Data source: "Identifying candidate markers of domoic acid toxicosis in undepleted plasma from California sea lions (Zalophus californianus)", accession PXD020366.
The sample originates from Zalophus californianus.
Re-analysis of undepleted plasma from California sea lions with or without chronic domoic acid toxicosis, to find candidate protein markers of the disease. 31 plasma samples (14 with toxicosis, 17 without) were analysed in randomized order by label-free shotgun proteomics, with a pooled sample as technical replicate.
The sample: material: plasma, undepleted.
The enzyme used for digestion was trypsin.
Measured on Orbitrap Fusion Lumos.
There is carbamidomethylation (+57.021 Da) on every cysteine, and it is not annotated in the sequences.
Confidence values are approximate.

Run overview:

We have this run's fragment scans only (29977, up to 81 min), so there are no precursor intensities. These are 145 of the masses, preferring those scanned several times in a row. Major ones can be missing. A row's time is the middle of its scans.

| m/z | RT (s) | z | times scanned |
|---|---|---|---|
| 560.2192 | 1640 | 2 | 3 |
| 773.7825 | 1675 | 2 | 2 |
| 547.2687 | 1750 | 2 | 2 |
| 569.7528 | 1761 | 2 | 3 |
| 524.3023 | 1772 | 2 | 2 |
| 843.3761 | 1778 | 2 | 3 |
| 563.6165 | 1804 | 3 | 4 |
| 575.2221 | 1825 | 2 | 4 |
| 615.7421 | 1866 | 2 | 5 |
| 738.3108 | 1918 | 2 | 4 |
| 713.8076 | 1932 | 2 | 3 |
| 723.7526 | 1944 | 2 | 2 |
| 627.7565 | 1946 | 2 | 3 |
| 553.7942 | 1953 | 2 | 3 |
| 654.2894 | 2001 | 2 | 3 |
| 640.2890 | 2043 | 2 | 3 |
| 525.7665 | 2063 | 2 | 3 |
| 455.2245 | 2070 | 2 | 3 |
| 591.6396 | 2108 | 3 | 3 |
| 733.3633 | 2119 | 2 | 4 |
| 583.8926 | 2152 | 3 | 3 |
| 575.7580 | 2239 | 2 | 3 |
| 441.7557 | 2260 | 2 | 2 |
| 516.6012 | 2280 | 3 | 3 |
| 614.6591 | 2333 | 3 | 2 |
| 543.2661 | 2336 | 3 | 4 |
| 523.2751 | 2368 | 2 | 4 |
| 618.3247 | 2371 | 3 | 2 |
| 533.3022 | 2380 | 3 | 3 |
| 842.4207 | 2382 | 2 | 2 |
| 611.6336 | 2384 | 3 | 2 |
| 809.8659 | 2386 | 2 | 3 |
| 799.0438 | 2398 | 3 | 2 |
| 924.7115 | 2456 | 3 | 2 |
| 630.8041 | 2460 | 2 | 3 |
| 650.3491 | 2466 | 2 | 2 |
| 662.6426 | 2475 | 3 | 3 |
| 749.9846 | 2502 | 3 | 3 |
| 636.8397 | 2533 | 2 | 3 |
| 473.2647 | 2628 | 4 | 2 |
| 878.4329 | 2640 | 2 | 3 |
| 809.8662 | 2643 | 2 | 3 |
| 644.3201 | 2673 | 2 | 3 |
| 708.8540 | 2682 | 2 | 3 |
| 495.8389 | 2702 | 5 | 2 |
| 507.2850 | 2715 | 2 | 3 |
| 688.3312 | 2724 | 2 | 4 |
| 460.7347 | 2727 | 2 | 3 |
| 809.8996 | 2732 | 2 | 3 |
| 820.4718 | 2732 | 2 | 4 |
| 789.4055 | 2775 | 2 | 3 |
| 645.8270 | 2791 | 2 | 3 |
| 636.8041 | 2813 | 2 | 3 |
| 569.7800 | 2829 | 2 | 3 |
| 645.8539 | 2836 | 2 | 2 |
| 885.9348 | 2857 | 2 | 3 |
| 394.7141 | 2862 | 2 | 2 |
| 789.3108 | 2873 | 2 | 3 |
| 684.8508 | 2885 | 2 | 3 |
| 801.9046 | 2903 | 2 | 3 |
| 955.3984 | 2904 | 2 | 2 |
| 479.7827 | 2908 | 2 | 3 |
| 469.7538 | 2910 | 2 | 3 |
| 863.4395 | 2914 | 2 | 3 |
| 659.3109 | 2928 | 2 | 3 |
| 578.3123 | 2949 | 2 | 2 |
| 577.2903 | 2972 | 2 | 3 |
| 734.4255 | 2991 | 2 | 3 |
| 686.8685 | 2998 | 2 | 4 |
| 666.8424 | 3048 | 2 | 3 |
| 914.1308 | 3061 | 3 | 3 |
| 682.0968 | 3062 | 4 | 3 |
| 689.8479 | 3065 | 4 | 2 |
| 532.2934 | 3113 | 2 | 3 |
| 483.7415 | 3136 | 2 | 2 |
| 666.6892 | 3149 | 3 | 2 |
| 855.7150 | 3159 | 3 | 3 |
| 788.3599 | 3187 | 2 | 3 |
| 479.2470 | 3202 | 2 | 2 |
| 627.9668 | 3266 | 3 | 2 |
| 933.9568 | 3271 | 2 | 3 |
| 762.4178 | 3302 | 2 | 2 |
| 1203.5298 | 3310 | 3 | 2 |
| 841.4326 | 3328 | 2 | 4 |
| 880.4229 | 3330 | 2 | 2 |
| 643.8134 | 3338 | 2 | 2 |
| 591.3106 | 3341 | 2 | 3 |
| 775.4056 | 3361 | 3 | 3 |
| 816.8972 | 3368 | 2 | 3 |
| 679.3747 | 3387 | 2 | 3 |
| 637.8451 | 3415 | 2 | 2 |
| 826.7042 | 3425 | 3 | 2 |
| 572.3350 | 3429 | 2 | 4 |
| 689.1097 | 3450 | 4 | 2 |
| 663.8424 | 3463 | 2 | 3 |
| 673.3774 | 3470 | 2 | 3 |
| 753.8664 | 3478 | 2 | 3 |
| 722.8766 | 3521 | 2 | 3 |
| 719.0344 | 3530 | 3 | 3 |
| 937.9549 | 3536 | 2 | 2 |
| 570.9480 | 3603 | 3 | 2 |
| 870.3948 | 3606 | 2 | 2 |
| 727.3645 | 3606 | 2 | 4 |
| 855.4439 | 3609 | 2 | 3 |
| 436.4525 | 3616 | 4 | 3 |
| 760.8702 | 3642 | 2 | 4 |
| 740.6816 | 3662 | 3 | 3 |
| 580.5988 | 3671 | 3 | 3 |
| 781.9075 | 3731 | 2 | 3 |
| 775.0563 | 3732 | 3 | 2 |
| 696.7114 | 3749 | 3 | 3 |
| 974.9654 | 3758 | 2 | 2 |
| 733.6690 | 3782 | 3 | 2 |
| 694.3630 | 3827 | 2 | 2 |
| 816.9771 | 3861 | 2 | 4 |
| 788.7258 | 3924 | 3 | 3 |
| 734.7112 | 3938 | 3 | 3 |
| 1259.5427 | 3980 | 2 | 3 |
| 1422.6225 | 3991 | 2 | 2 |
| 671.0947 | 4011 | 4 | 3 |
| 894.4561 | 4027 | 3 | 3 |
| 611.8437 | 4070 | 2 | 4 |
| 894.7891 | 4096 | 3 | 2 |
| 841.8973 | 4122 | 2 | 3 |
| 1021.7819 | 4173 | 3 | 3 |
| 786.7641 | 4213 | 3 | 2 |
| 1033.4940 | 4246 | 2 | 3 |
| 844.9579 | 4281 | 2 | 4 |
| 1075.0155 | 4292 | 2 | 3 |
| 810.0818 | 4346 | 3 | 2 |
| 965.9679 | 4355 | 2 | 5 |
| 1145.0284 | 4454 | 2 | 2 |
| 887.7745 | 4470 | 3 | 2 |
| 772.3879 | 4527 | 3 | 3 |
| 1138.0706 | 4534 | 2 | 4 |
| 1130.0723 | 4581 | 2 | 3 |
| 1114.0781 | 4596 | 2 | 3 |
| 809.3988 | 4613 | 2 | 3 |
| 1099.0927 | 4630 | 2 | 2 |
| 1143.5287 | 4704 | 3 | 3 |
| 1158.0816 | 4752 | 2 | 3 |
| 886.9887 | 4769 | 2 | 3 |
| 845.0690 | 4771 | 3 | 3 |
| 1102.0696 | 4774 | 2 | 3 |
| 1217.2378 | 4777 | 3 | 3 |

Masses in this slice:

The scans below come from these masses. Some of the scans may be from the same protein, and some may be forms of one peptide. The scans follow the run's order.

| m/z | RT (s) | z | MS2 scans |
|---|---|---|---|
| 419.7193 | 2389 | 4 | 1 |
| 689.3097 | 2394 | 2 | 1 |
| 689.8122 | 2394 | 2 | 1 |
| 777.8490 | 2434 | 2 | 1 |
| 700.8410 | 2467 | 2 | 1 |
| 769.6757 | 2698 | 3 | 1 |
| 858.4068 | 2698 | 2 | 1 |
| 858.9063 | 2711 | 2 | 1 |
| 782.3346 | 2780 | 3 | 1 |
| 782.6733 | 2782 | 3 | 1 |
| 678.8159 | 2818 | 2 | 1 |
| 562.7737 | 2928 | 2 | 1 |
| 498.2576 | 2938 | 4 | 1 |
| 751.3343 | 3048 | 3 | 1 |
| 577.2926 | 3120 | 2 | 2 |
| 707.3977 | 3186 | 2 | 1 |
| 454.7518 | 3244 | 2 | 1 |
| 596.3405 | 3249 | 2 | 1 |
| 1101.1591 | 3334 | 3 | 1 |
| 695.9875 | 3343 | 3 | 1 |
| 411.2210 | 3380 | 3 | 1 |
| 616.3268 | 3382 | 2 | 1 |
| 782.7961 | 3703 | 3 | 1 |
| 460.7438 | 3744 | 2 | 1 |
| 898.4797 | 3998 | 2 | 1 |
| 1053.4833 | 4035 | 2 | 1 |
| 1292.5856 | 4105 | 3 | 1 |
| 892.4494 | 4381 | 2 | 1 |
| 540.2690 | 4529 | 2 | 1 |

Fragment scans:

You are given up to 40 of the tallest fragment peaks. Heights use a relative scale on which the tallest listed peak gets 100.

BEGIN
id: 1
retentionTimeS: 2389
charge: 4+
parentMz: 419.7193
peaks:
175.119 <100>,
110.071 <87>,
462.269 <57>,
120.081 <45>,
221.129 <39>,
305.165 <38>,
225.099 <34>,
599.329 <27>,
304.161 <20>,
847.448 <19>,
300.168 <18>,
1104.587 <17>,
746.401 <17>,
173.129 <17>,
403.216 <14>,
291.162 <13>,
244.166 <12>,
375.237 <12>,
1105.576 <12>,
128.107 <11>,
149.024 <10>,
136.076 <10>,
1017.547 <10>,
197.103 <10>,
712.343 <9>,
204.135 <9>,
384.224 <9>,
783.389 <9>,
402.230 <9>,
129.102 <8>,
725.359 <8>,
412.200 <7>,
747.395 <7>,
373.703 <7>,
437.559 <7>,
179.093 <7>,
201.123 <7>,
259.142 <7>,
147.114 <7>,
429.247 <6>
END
First choice: VTFSHSGITFHSVTR, 99%
From: Junctional adhesion molecule A (F11R, A0A6J2EK58)
Peak identities:
y1	175.119
y3	375.237
y4	462.269
y5	599.329
y5++	300.168
y6	746.401
y6++	373.703
y7	847.448
y9	1017.547
y10	1104.587
b2	201.123
y2-NH3	259.142
y5-H2O++	291.162
a2	173.129
SH-CO internal	197.103
SH internal	225.099
imm H	110.071
imm F	120.081

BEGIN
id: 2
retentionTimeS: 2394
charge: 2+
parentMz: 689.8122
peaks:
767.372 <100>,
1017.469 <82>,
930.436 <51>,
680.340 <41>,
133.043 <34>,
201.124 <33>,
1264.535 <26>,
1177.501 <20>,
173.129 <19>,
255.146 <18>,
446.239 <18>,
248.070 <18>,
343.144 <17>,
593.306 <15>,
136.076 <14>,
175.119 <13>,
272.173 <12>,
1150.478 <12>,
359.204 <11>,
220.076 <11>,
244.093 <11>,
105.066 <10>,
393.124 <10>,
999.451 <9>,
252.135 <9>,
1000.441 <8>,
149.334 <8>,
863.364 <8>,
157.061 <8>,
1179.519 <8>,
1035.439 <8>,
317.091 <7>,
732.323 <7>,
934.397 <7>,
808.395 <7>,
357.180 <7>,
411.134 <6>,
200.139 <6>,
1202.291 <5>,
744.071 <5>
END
First choice: LSCSYSSFSSPR selected as M+1, 99%
From: Junctional adhesion molecule A (F11R, A0A6J2EK58)
Peak identities:
y1	175.119
y2	272.173
y3	359.204
y4	446.239
y5	593.306
y6	680.340
y7	767.372
y8	930.436
y9	1017.469
y10	1177.501
y11	1264.535
b2	201.124
y2-NH3	255.146
y9-H2O	999.451
y9-NH3	1000.441
b3-H2O	343.144
a2	173.129
SC-CO internal	220.076
SC internal	248.070
CSY-H2O internal	393.124
CSY internal	411.134
imm C(cam)	133.043
imm Y	136.076

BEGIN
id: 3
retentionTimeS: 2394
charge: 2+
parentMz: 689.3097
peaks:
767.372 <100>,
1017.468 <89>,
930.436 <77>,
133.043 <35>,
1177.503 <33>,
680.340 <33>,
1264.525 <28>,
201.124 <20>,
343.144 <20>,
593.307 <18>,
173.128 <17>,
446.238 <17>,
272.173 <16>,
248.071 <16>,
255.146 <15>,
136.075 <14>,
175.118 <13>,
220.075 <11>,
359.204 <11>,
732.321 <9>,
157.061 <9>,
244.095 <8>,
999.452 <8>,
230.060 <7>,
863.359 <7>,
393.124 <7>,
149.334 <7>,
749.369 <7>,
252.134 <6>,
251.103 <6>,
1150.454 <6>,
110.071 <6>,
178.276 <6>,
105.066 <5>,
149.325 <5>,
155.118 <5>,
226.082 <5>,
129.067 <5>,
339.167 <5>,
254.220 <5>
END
First choice: LSCSYSSFSSPR, 99%
From: Junctional adhesion molecule A (F11R, A0A6J2EK58)
Peak identities:
y1	175.118
y2	272.173
y3	359.204
y4	446.238
y5	593.307
y6	680.340
y7	767.372
y8	930.436
y9	1017.468
y10	1177.503
y11	1264.525
b2	201.124
y2-NH3	255.146
y7-H2O	749.369
y9-H2O	999.452
b3-H2O	343.144
a2	173.128
SC-CO internal	220.075
SC-H2O internal	230.060
SC internal	248.071
SY internal	251.103
imm C(cam)	133.043
imm Y	136.075

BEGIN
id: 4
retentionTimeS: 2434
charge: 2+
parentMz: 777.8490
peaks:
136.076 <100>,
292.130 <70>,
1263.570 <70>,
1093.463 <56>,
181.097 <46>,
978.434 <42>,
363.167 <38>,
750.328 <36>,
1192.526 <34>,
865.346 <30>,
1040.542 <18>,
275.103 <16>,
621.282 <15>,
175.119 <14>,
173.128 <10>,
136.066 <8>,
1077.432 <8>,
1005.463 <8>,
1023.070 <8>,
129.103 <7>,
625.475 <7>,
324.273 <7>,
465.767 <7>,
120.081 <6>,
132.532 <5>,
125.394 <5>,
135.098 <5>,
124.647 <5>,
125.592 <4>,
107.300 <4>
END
First choice: YQAVDLDECASQR, 99%
From: Complement C1r subcomponent (C1R, A0A6J2D1F9)
Peak identities:
y1	175.119
y5	621.282
y6	750.328
y7	865.346
y8	978.434
y9	1093.463
y10	1192.526
y11	1263.570
b2	292.130
b3	363.167
b2-NH3	275.103
b9-NH3	1077.432
imm Y	136.076

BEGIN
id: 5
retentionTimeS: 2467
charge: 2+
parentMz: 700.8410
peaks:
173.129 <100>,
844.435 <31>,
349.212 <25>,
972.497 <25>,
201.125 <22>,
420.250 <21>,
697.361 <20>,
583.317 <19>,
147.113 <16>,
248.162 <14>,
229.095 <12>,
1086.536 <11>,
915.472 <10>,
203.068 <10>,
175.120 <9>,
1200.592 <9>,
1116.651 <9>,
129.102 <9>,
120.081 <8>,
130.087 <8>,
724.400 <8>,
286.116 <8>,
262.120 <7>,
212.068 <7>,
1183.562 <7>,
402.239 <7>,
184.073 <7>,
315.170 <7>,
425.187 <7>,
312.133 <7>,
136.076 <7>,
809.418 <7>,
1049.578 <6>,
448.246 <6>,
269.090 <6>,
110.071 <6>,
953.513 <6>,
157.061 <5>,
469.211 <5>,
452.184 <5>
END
First choice: SLNNGAFNYATTK, 99%
From: Complement C1r subcomponent (C1R, A0A6J2D1F9)
Peak identities:
y1	147.113
y2	248.162
y3	349.212
y4	420.250
y5	583.317
y6	697.361
y7	844.435
y8	915.472
y9	972.497
y10	1086.536
y11	1200.592
b2	201.125
b3	315.170
y1-H2O	129.102
y1-NH3	130.087
y4-H2O	402.239
y11-NH3	1183.562
b5-NH3	469.211
a2	173.129
NN internal	229.095
FN internal	262.120
NNG internal	286.116
FNY internal	425.187
imm F	120.081
imm Y	136.076

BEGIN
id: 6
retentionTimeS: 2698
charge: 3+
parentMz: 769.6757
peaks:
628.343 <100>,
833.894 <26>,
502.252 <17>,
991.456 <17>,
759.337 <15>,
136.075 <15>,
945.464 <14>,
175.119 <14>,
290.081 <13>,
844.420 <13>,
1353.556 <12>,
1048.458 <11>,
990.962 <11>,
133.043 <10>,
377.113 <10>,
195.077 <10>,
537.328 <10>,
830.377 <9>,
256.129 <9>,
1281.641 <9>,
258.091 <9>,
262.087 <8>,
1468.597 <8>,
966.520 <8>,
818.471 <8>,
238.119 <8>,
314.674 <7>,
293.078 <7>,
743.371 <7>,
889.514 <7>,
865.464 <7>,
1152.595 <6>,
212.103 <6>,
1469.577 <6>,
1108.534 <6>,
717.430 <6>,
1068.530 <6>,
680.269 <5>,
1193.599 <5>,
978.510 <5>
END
First choice: NPDGSERPWCYTTDPQVER, 90%
From: Hepatocyte growth factor-like protein (MST1, A0A6J2C5Y5)
Peak identities:
y1	175.119
y5	628.343
y5++	314.674
y6	743.371
y7	844.420
y8	945.464
y9	1108.534
y16++	990.962
y17++	1048.458
b2	212.103
b2-NH3	195.077
imm C(cam)	133.043
imm Y	136.075
y16++ isotope	991.456

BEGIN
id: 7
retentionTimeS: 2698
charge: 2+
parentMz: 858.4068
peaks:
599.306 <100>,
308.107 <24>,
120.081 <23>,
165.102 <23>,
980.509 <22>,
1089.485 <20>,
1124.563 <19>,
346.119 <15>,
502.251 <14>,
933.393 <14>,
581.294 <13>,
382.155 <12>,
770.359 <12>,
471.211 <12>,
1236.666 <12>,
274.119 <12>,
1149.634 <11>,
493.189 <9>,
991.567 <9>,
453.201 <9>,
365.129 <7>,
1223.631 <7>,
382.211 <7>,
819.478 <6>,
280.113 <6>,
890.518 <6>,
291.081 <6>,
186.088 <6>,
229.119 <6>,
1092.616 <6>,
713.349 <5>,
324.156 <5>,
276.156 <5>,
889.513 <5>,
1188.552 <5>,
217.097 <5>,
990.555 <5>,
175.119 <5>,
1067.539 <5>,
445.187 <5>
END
First choice: FCGQVGSPLGNPPEEK, 99%
From: Complement C1r subcomponent (C1R, A0A6J2D1F9)
Peak identities:
y2	276.156
y4	502.251
y5	599.306
y6	713.349
y9	980.509
y10	1067.539
y11	1124.563
y12	1223.631
b2	308.107
b3	365.129
b4	493.189
y5-H2O	581.294
a2	280.113
GQ internal	186.088
PPE internal	324.156
CGQ internal	346.119
PLGN internal	382.211
CGQV internal	445.187
PPEE internal	453.201
imm F	120.081

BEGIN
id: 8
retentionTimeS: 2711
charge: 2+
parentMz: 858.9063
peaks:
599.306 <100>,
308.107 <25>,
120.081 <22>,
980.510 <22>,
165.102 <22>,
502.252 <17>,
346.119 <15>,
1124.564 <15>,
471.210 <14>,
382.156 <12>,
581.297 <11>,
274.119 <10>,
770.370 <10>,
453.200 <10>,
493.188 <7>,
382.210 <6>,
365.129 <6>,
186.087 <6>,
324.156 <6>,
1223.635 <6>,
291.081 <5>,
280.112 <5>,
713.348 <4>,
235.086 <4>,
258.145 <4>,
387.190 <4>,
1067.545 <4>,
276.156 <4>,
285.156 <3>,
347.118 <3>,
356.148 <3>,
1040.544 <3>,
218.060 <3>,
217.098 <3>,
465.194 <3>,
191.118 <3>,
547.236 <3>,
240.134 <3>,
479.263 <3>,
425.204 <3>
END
First choice: FCGQVGSPLGNPPEEK selected as M+1, 99%
From: Complement C1r subcomponent (C1R, A0A6J2D1F9)
Peak identities:
y2	276.156
y4	502.252
y5	599.306
y6	713.348
y7	770.370
y9	980.510
y10	1067.545
y11	1124.564
y12	1223.635
b2	308.107
b3	365.129
b4	493.188
y2-H2O	258.145
y3-H2O	387.190
y5-H2O	581.297
b3-H2O	347.118
a2	280.112
a4	465.194
GQ internal	186.087
CG internal	218.060
GQV internal	285.156
PPE internal	324.156
CGQ internal	346.119
PEE internal	356.148
PLGN internal	382.210
PPEE internal	453.200
PLGNP internal	479.263
imm F	120.081

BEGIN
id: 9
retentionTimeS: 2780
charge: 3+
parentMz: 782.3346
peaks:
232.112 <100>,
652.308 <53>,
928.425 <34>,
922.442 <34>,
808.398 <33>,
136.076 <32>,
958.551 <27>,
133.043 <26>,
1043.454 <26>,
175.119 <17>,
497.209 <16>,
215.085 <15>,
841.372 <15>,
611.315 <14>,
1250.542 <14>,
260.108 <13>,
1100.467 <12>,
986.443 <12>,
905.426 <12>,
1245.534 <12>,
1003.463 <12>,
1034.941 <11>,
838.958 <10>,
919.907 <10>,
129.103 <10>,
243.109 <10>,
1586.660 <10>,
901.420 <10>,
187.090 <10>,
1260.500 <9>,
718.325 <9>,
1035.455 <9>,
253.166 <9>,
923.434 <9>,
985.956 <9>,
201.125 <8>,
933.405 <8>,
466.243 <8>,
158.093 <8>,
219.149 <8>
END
First choice: CVDDLRPEDCYNGVGEQYR, 99%
From: Hepatocyte growth factor-like protein (MST1, A0A6J2C5Y5)
Peak identities:
y1	175.119
y3	466.243
y5	652.308
y7	808.398
y8	922.442
y10	1245.534
y13	1586.660
y15++	928.425
y17++	1043.454
b2	260.108
b9	1100.467
b10	1260.500
y1-NH3	158.093
y15-NH3++	919.907
y17-NH3++	1034.941
a1	133.043
a2	232.112
imm Y	136.076

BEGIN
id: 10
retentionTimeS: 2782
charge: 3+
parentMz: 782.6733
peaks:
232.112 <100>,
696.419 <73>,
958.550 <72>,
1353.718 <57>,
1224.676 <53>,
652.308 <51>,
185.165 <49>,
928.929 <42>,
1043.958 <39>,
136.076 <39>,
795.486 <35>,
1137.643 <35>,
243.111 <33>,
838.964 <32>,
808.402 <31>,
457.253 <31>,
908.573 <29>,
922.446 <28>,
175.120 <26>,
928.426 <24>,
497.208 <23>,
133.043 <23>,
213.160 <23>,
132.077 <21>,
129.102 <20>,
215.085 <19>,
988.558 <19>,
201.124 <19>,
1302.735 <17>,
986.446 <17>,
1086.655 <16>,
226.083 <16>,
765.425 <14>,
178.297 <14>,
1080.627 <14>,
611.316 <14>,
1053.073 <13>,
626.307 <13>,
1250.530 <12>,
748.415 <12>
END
First choice: CVDDLRPEDCYNGVGEQYR selected as M+1, 70%; alternatively CVDDLRPEDCYN[Deamidated]GVGEQYR, 5%
From: Hepatocyte growth factor-like protein (MST1, A0A6J2C5Y5), if the peptide is right
Peak identities under the best match:
y1	175.120
y5	652.308
y7	808.402
y8	922.446
y15++	928.426
a1	133.043
a2	232.112
imm Y	136.076
y15++ isotope	928.929

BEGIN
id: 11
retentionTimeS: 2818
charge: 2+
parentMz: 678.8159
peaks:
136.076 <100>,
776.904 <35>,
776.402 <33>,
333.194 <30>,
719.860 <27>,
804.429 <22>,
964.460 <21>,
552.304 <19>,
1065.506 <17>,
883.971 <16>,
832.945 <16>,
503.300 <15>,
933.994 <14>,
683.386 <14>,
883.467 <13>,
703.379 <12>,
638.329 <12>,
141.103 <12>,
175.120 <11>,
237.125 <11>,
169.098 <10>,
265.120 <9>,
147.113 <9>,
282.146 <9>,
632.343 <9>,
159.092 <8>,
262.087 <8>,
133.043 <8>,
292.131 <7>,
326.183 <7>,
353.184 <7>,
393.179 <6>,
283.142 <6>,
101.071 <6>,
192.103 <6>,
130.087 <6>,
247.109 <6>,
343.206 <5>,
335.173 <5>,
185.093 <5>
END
First choice: GAYTCTAEGIWK, 99%
From: Complement C1r subcomponent (C1R, A0A6J2D1F9)
Peak identities:
y1	147.113
y2	333.194
y4	503.300
y5	632.343
y6	703.379
y7	804.429
y8	964.460
y9	1065.506
b3	292.131
b4	393.179
y1-NH3	130.087
a2	101.071
YT-CO internal	237.125
YT-H2O internal	247.109
TC internal	262.087
YT internal	265.120
imm C(cam)	133.043
imm Y	136.076
imm W	159.092

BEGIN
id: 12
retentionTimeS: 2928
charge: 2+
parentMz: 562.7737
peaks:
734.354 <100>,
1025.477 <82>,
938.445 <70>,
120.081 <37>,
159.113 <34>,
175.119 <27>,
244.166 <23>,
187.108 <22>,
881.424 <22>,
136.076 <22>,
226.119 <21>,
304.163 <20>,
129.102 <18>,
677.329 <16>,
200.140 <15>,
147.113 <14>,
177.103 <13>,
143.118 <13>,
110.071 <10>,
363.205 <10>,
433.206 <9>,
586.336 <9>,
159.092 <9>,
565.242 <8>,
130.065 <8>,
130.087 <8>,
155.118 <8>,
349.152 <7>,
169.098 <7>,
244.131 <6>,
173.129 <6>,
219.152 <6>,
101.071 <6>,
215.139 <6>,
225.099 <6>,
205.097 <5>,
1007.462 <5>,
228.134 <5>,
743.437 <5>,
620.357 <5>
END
First choice: VSGFGIMEER, 99%
From: Complement C1r subcomponent (C1R, A0A6J2D1F9)
Peak identities:
y1	175.119
y2	304.163
y3	433.206
y5	677.329
y6	734.354
y7	881.424
y8	938.445
y9	1025.477
b2	187.108
b3	244.131
y9-H2O	1007.462
b2-H2O	169.098
b3-H2O	226.119
a2	159.113
GF-CO internal	177.103
GF internal	205.097
SGFG internal	349.152
imm F	120.081

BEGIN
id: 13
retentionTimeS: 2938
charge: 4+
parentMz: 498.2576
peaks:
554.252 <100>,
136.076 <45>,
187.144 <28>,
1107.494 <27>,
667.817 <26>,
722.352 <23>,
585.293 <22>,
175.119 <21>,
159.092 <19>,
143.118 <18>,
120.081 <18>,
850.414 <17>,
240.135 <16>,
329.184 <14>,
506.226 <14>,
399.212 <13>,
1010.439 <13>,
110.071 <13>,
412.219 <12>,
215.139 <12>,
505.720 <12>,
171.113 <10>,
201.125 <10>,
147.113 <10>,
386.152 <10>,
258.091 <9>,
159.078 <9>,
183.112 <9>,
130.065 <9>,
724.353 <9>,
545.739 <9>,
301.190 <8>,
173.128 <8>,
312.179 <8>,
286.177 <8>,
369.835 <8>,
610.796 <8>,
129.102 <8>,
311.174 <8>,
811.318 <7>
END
First choice: GTVAITIGGLPCQHWSHR, 99%
From: Hepatocyte growth factor-like protein (MST1, A0A6J2C5Y5)
Peak identities:
y1	175.119
y2	312.179
y3	399.212
y4	585.293
y5	722.352
y6	850.414
y7	1010.439
y7++	505.720
y8	1107.494
y8++	554.252
y8+++	369.835
y9++	610.796
y11++	667.817
y12++	724.353
b2	159.078
b4	329.184
y8-NH3++	545.739
b3-H2O	240.135
b4-H2O	311.174
a4	301.190
VA-CO internal	143.118
VA internal	171.113
TV-CO internal	173.128
TV-H2O internal	183.112
IT-CO internal	187.144
TV internal	201.125
IT internal	215.139
PC internal	258.091
AIT internal	286.177
PCQ internal	386.152
imm H	110.071
imm W	159.092
y7++ isotope	506.226

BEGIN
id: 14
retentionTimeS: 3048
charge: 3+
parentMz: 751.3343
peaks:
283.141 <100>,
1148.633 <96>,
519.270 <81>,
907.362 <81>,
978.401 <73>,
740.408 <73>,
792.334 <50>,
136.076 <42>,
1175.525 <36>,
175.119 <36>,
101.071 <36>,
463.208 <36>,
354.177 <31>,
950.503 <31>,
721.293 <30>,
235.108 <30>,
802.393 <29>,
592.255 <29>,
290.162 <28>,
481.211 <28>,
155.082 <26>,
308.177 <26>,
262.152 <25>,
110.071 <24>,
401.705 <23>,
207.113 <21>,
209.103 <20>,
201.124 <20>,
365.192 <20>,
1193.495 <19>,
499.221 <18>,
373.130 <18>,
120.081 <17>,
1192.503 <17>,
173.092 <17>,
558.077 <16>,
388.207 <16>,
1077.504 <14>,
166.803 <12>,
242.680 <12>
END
First choice: HAVGPGPWQEDVADAEECAGR selected as M+1, 98%
From: Hepatocyte growth factor-like protein (MST1, A0A6J2C5Y5)
Peak identities:
y1	175.119
y4	463.208
y5	592.255
y6	721.293
y7	792.334
y8	907.362
y9	978.401
y11	1192.503
b2	209.103
b3	308.177
b4	365.192
b6	519.270
b8	802.393
b8++	401.705
b3-H2O	290.162
GP internal	155.082
imm Q	101.071
imm H	110.071

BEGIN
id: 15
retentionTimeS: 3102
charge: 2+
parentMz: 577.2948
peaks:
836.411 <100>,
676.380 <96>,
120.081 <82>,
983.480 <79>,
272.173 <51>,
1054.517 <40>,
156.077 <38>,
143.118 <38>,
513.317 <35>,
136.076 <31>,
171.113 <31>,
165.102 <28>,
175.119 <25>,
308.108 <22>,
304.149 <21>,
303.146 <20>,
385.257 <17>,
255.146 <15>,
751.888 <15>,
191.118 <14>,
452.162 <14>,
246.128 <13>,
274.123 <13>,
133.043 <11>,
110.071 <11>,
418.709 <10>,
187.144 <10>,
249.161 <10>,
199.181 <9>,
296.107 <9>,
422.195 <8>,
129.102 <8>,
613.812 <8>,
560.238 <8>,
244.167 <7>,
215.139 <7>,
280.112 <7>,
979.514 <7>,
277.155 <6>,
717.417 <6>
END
First choice: VAFCYQIPR, 99%
From: Hepatocyte growth factor-like protein (MST1, A0A6J2C5Y5)
Peak identities:
y1	175.119
y2	272.173
y3	385.257
y4	513.317
y5	676.380
y6	836.411
y6++	418.709
y7	983.480
y8	1054.517
b2	171.113
y2-NH3	255.146
a2	143.118
FC-CO internal	280.112
FC internal	308.108
CYQ internal	452.162
imm F	120.081
imm C(cam)	133.043
imm Y	136.076

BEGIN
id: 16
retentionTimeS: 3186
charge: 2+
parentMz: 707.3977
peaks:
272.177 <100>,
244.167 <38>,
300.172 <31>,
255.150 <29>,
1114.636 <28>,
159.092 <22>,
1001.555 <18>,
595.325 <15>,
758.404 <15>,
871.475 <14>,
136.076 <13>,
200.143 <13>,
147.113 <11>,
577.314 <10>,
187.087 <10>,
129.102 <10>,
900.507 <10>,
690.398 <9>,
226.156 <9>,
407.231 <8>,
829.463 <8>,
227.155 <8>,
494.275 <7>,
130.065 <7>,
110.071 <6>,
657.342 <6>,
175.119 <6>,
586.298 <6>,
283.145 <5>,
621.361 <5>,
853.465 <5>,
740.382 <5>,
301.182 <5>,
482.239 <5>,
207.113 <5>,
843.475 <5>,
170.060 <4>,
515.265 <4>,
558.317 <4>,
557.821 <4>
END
First choice: WILTAAHTLYPK, 95%
From: Complement C1r subcomponent (C1R, A0A6J2D1F9)
Peak identities:
y1	147.113
y2	244.167
y3	407.231
y5	621.361
y7	829.463
y8	900.507
y9	1001.555
y10	1114.636
y10++	557.821
b2	300.172
y1-H2O	129.102
y2-H2O	226.156
a2	272.177
HTLY internal	515.265
imm H	110.071
imm Y	136.076
imm W	159.092

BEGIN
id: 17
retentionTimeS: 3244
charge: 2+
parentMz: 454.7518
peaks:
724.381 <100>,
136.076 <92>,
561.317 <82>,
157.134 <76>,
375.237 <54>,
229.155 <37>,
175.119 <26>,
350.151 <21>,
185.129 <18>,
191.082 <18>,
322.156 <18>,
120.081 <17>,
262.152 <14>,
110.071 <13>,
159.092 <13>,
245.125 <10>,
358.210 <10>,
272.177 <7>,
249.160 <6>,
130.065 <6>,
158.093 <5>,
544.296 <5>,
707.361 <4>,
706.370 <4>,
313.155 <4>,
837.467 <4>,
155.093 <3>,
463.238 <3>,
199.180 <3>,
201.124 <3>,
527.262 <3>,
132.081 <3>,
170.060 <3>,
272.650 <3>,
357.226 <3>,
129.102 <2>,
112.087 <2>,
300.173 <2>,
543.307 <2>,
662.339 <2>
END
First choice: ALYWSIR, 95%
From: PH and SEC7 domain-containing protein 4 (PSD4, A0A6J2FGK4)
Peak identities:
y1	175.119
y3	375.237
y4	561.317
y5	724.381
y6	837.467
b2	185.129
y1-NH3	158.093
y3-H2O	357.226
y3-NH3	358.210
y4-H2O	543.307
y4-NH3	544.296
y4-NH3++	272.650
y5-H2O	706.370
y5-NH3	707.361
a2	157.134
SI internal	201.124
YW-CO internal	322.156
YW internal	350.151
LYW internal	463.238
imm R-NH3	112.087
imm Y	136.076
imm W	159.092

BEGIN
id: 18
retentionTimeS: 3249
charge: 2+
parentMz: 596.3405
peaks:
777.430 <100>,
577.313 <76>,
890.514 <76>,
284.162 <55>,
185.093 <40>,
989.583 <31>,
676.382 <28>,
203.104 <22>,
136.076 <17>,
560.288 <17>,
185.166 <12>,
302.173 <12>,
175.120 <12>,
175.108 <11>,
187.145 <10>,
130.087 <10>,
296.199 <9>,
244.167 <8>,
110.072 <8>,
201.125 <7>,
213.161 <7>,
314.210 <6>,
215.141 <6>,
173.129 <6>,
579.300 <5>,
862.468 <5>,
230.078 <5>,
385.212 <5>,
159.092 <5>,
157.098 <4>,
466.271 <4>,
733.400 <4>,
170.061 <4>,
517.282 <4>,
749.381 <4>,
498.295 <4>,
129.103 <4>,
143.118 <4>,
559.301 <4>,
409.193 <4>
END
First choice: TTVITVPTGFR, 99%
From: Complement C1r subcomponent (C1R, A0A6J2D1F9)
Peak identities:
y1	175.120
y5	577.313
y6	676.382
y7	777.430
y8	890.514
y9	989.583
b2	203.104
b3	302.173
y5-H2O	559.301
y5-NH3	560.288
b2-H2O	185.093
b3-H2O	284.162
b5-H2O	498.295
a2	175.108
TV-CO internal	173.129
VI-CO internal	185.166
IT-CO internal	187.145
TV internal	201.125
VI internal	213.161
IT internal	215.141
TVI-H2O internal	296.199
TVI internal	314.210

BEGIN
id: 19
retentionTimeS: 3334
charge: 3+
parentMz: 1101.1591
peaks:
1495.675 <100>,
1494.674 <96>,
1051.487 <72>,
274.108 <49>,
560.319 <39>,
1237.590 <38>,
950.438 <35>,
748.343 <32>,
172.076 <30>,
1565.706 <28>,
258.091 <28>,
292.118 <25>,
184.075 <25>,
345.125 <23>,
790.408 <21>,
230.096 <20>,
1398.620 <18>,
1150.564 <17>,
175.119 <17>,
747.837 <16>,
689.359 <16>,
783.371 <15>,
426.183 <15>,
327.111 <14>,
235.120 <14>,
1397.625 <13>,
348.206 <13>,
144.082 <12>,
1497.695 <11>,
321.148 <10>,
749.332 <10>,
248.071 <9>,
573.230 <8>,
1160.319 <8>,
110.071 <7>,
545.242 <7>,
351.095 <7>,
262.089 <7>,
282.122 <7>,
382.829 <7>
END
First choice: unknown

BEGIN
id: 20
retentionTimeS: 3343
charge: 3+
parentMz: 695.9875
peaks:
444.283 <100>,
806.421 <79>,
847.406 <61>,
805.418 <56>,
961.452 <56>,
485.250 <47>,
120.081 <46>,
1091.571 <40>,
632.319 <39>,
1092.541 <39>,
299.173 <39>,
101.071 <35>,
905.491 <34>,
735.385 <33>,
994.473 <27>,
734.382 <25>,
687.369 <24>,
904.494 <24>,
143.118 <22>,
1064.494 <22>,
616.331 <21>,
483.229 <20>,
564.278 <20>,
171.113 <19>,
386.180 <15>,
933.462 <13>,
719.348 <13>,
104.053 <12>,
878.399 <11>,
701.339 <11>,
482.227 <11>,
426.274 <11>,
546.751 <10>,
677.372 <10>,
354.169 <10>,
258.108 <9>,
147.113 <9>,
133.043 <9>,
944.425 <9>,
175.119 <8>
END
First choice: RNDVFSQNMFCAGDPSLK, 99%
From: Complement C1r subcomponent (C1R, A0A6J2D1F9)
Peak identities:
y1	147.113
y4	444.283
y6	616.331
y7	687.369
y9	994.473
b3	386.180
b4	485.250
b5	632.319
b6	719.348
b7	847.406
b8	961.452
b9++	546.751
y4-H2O	426.274
b6-H2O	701.339
b8-NH3	944.425
a8	933.462
imm Q	101.071
imm M	104.053
imm F	120.081
imm C(cam)	133.043

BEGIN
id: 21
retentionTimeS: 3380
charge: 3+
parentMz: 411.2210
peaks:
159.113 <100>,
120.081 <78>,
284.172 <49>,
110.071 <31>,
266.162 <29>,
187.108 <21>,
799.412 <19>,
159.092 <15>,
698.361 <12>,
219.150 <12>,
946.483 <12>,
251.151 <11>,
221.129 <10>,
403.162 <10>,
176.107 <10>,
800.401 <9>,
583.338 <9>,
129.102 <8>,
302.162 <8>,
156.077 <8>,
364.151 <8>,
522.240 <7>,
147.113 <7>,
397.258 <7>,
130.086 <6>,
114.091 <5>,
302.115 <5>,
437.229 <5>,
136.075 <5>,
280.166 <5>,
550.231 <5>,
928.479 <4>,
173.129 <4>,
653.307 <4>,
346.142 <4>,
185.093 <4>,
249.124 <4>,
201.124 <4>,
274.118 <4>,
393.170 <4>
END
First choice: VSVFTDWIHK, 99%
From: Hepatocyte growth factor-like protein (MST1, A0A6J2C5Y5)
Peak identities:
y1	147.113
y2	284.172
y3	397.258
y4	583.338
y5	698.361
y6	799.412
y7	946.483
b2	187.108
y1-H2O	129.102
y1-NH3	130.086
y2-H2O	266.162
y7-H2O	928.479
a2	159.113
FT-CO internal	221.129
FT internal	249.124
IH internal	251.151
DW-CO internal	274.118
DW internal	302.115
FTD-H2O internal	346.142
FTD internal	364.151
TDW internal	403.162
WIH internal	437.229
FTDW internal	550.231
imm H	110.071
imm F	120.081
imm W	159.092

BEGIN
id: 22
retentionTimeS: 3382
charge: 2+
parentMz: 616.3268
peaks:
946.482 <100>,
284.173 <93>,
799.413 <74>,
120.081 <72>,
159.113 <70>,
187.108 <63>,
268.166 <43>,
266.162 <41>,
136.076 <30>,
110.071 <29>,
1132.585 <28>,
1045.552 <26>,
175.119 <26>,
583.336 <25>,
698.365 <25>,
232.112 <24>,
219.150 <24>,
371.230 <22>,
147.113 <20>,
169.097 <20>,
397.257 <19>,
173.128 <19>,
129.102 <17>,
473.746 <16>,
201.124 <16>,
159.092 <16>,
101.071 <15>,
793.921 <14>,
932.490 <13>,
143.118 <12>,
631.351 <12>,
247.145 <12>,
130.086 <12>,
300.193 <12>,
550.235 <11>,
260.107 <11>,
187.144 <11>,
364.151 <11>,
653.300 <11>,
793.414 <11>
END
Same neutral mass as scan 21, in a different charge state and at about the same time. The peaks in common include scan 21's b2, y1, y2, y3, y4, y5, y6 and y7.
First choice: VSVFTDWIHK, 99%
From: Hepatocyte growth factor-like protein (MST1, A0A6J2C5Y5)
Peak identities:
y1	147.113
y2	284.173
y3	397.257
y4	583.336
y5	698.365
y6	799.413
y7	946.482
y7++	473.746
y8	1045.552
y9	1132.585
b2	187.108
y1-H2O	129.102
y1-NH3	130.086
y2-H2O	266.162
b2-H2O	169.097
b3-H2O	268.166
a2	159.113
VF-CO internal	219.150
VF internal	247.145
FTD internal	364.151
FTDW internal	550.235
imm H	110.071
imm F	120.081
imm W	159.092

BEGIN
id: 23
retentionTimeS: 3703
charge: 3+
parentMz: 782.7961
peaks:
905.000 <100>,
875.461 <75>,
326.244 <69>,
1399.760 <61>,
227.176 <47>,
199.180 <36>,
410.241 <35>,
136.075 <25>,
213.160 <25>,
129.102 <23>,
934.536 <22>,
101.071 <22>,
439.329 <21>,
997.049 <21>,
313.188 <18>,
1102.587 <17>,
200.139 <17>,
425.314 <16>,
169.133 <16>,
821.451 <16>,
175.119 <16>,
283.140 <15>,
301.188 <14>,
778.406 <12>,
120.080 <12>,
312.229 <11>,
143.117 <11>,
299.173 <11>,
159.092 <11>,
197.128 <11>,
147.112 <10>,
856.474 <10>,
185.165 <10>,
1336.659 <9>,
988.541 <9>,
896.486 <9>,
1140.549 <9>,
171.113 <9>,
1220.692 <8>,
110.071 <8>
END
First choice: LIVLVPPSKPTVNIPSSATIGSR, 99%
From: Junctional adhesion molecule A (F11R, A0A6J2EK58)
Peak identities:
y1	175.119
y8	778.406
y9	875.461
y10	988.541
y11	1102.587
y14	1399.760
y17++	856.474
y18++	905.000
b2	227.176
b3	326.244
b4	439.329
y18-NH3++	896.486
a2	199.180
IG-CO internal	143.117
VP-CO internal	169.133
IG internal	171.113
IV-CO internal	185.165
VP internal	197.128
IV internal	213.160
VLV internal	312.229
PSK internal	313.188
PPSK internal	410.241
IVLV internal	425.314

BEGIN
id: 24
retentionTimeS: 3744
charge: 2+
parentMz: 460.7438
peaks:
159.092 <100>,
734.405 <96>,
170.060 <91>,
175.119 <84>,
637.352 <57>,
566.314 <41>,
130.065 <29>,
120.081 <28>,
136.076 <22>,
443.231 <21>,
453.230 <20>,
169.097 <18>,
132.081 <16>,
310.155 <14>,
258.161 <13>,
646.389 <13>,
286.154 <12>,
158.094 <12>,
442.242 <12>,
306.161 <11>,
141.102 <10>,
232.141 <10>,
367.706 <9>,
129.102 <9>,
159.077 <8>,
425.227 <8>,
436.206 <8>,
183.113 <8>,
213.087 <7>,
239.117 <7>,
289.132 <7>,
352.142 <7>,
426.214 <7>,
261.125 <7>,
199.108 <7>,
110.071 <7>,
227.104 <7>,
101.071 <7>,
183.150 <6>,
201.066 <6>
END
First choice: WPAIFMR, 99%
From: Hepatocyte growth factor-like protein (MST1, A0A6J2C5Y5)
Peak identities:
y1	175.119
y2	306.161
y3	453.230
y4	566.314
y5	637.352
y6	734.405
y6++	367.706
y1-NH3	158.094
y2-NH3	289.132
y3-NH3	436.206
PA-CO internal	141.102
PA internal	169.097
imm F	120.081
imm W	159.092

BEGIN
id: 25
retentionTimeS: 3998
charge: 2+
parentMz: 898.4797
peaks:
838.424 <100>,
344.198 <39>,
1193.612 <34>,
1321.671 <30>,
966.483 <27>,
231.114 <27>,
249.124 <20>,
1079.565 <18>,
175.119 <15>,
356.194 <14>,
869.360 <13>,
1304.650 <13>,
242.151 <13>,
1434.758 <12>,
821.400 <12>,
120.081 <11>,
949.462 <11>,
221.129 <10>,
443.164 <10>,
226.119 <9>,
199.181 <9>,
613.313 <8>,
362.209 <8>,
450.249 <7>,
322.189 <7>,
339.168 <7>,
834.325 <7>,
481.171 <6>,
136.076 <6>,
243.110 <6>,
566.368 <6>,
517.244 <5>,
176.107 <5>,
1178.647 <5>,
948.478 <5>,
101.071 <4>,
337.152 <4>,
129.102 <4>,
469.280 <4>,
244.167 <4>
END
First choice: FTIIQNLQPQYQFR, 99%
From: Complement C1r subcomponent (C1R, A0A6J2D1F9)
Peak identities:
y1	175.119
y2	322.189
y3	450.249
y4	613.313
y6	838.424
y7	966.483
y8	1079.565
y9	1193.612
y10	1321.671
y11	1434.758
b2	249.124
b3	362.209
y6-NH3	821.400
y7-NH3	949.462
y10-NH3	1304.650
b2-H2O	231.114
b3-H2O	344.198
a2	221.129
QP internal	226.119
IQ internal	242.151
QN internal	243.110
IQN internal	356.194
IIQN internal	469.280
QPQY internal	517.244
imm Q	101.071
imm F	120.081
imm Y	136.076

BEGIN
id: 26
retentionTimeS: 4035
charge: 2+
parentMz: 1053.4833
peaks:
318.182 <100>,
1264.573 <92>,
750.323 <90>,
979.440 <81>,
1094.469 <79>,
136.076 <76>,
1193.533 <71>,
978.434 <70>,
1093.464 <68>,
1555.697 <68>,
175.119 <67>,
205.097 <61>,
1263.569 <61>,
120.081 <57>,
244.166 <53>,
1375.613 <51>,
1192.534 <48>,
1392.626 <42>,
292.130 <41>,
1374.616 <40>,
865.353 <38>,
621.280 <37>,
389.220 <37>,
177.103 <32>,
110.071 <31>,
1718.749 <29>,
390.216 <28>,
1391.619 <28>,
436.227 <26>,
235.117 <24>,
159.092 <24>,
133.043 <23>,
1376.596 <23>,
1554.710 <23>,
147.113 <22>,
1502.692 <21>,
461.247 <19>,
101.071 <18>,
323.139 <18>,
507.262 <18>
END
Relative to scan 4, the neutral mass is about 551.27 Da heavier. Recurring here: that scan's y1, y5, y6, y7, y8, y9, y10 and y11.
First choice: GFLAYYQAVDLDECASQR, 99%
From: Complement C1r subcomponent (C1R, A0A6J2D1F9)
Peak identities:
y1	175.119
y3	390.216
y4	461.247
y5	621.280
y6	750.323
y7	865.353
y8	978.434
y9	1093.464
y10	1192.534
y11	1263.569
y12	1391.619
b2	205.097
b3	318.182
b4	389.220
y12-NH3	1374.616
a2	177.103
YQ internal	292.130
imm Q	101.071
imm F	120.081
imm C(cam)	133.043
imm Y	136.076
y8 isotope	979.440
y9 isotope	1094.469
y11 isotope	1264.573
y12-NH3 isotope	1375.613
y12 isotope	1392.626

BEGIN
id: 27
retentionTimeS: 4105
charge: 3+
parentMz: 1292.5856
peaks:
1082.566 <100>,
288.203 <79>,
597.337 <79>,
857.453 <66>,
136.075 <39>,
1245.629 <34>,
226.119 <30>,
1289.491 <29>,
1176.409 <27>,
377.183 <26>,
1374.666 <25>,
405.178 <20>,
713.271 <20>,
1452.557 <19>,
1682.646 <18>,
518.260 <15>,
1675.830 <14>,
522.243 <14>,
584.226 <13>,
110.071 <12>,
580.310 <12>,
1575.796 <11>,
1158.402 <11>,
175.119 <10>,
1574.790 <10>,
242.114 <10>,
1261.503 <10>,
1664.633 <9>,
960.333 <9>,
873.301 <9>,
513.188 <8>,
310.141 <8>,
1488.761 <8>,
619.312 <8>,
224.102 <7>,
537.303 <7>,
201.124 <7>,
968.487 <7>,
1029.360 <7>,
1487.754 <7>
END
First choice: HSCQAECSSELYTEPSGYITSLEYPQPYPPDLR selected as M+1, 99%
From: Complement C1r subcomponent (C1R, A0A6J2D1F9)
Peak identities:
y1	175.119
y2	288.203
y5	597.337
y7	857.453
y9	1082.566
y10	1245.629
y11	1374.666
y12	1487.754
y13	1574.790
y14	1675.830
b4	513.188
b5	584.226
b6	713.271
b7	873.301
b8	960.333
b10	1176.409
b11	1289.491
b12	1452.557
b14	1682.646
y5-NH3	580.310
y8-NH3	968.487
b9-H2O	1029.360
b10-H2O	1158.402
b14-H2O	1664.633
a11	1261.503
SL internal	201.124
PSG-H2O internal	224.102
PQ internal	226.119
PSG internal	242.114
PPD internal	310.141
PSGY internal	405.178
PSGYI internal	518.260
PSGYIT internal	619.312
imm H	110.071
imm Y	136.075
y12 isotope	1488.761
y13 isotope	1575.796

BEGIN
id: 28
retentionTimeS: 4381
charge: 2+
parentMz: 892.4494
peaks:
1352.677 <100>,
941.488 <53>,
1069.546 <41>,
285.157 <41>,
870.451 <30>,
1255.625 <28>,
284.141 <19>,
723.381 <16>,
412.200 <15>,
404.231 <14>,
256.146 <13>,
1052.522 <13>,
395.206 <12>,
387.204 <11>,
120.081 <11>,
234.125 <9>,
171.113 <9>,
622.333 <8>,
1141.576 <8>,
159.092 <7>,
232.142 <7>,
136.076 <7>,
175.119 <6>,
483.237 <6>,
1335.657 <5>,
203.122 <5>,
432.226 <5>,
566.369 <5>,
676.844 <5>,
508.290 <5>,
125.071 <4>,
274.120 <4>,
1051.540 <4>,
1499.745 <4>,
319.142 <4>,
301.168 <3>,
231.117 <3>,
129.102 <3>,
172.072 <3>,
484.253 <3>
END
First choice: LGNFPWQAFTNIYGR, 99%
From: Complement C1r subcomponent (C1R, A0A6J2D1F9)
Peak identities:
y1	175.119
y2	232.142
y3	395.206
y4	508.290
y5	622.333
y6	723.381
y7	870.451
y8	941.488
y9	1069.546
y10	1255.625
y11	1352.677
y11++	676.844
y12	1499.745
b2	171.113
b3	285.157
b4	432.226
y9-H2O	1051.540
y9-NH3	1052.522
y11-NH3	1335.657
a4	404.231
GN internal	172.072
PW-CO internal	256.146
PW internal	284.141
GNF internal	319.142
PWQ internal	412.200
PWQA internal	483.237
imm F	120.081
imm Y	136.076
imm W	159.092

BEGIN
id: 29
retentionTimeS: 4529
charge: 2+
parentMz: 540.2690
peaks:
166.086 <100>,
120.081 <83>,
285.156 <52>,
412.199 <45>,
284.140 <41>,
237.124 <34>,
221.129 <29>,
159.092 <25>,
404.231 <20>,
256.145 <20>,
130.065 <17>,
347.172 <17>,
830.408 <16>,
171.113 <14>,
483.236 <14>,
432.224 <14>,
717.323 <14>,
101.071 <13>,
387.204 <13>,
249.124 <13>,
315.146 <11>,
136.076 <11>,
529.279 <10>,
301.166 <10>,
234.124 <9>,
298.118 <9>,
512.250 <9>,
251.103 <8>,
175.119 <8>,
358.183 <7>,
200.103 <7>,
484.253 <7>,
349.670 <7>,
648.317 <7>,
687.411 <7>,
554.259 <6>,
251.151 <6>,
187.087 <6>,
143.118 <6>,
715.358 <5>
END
Against scan 28, this peptide measures about 704.36 Da lighter. The peaks in common include that scan's b2, b3 and b4. Shifted by that mass: scan 28's y7 to 166.086 (y1 here), y8 to 237.124 (y2 here), y11 to 648.317 (y5 here).
First choice: LGNFPWQAF, 99%
From: Complement C1r subcomponent (C1R, A0A6J2D1F9)
Peak identities:
y1	166.086
y2	237.124
y5	648.317
b2	171.113
b3	285.156
b4	432.224
b5	529.279
b6	715.358
y3-H2O	347.172
b5-NH3	512.250
a2	143.118
a4	404.231
QA internal	200.103
PW-CO internal	256.145
PW internal	284.140
WQ internal	315.146
PWQ internal	412.199
PWQA internal	483.236
imm Q	101.071
imm F	120.081
imm W	159.092

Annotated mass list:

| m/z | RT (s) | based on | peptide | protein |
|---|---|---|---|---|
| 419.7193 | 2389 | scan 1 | VTFSHSGITFHSVTR | F11R |
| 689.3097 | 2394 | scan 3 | LSCSYSSFSSPR | F11R |
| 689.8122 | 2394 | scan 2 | LSCSYSSFSSPR selected as M+1 | F11R |
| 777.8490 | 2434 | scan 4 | YQAVDLDECASQR | C1R |
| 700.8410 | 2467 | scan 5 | SLNNGAFNYATTK | C1R |
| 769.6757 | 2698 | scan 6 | NPDGSERPWCYTTDPQVER | MST1 |
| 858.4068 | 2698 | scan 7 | FCGQVGSPLGNPPEEK | C1R |
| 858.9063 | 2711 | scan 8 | FCGQVGSPLGNPPEEK selected as M+1 | C1R |
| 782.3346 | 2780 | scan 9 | CVDDLRPEDCYNGVGEQYR | MST1 |
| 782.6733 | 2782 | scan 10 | CVDDLRPEDCYNGVGEQYR selected as M+1 (uncertain) | MST1, if the peptide is right |
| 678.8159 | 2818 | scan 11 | GAYTCTAEGIWK | C1R |
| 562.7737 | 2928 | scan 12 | VSGFGIMEER | C1R |
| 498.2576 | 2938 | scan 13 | GTVAITIGGLPCQHWSHR | MST1 |
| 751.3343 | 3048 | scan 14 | HAVGPGPWQEDVADAEECAGR selected as M+1 | MST1 |
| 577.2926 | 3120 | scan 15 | VAFCYQIPR | MST1 |
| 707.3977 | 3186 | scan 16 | WILTAAHTLYPK | C1R |
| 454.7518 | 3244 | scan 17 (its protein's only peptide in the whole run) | ALYWSIR | PSD4 (rests on one peptide) |
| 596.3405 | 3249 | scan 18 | TTVITVPTGFR | C1R |
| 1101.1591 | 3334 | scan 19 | no label | - |
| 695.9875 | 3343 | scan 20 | RNDVFSQNMFCAGDPSLK | C1R |
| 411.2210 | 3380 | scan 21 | VSVFTDWIHK | MST1 |
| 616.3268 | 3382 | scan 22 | VSVFTDWIHK | MST1 |
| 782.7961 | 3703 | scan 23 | LIVLVPPSKPTVNIPSSATIGSR | F11R |
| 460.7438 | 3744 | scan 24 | WPAIFMR | MST1 |
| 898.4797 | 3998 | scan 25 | FTIIQNLQPQYQFR | C1R |
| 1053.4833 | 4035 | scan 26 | GFLAYYQAVDLDECASQR | C1R |
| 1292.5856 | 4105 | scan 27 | HSCQAECSSELYTEPSGYITSLEYPQPYPPDLR selected as M+1 | C1R |
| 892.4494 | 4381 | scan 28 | LGNFPWQAFTNIYGR | C1R |
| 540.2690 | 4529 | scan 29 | LGNFPWQAF | C1R |

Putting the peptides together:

- Scans 1, 2, 3 and 23: 3 peptides of Junctional adhesion molecule A (F11R, A0A6J2EK58). These scans cover residues 47-58, 86-100 and 125-147 of its 306 residues.
- Scans 4, 5, 7, 8, 11, 12, 16, 18, 20, 25, 26, 27, 28 and 29: 13 peptides of Complement C1r subcomponent (C1R, A0A6J2D1F9). These scans cover residues 53-63, 96-111, 141-158, 195-227, 326-339, 389-401, 433-444, 480-494, 504-515, 601-610 and 637-654 of its 713 residues.
- Scans 6, 9, 13, 14, 15, 21, 22 and 24: 7 peptides of Hepatocyte growth factor-like protein (MST1, A0A6J2C5Y5). These scans cover residues 122-142, 203-220, 325-343, 435-462 and 772-788 of its 793 residues. Scan 10 may belong here too.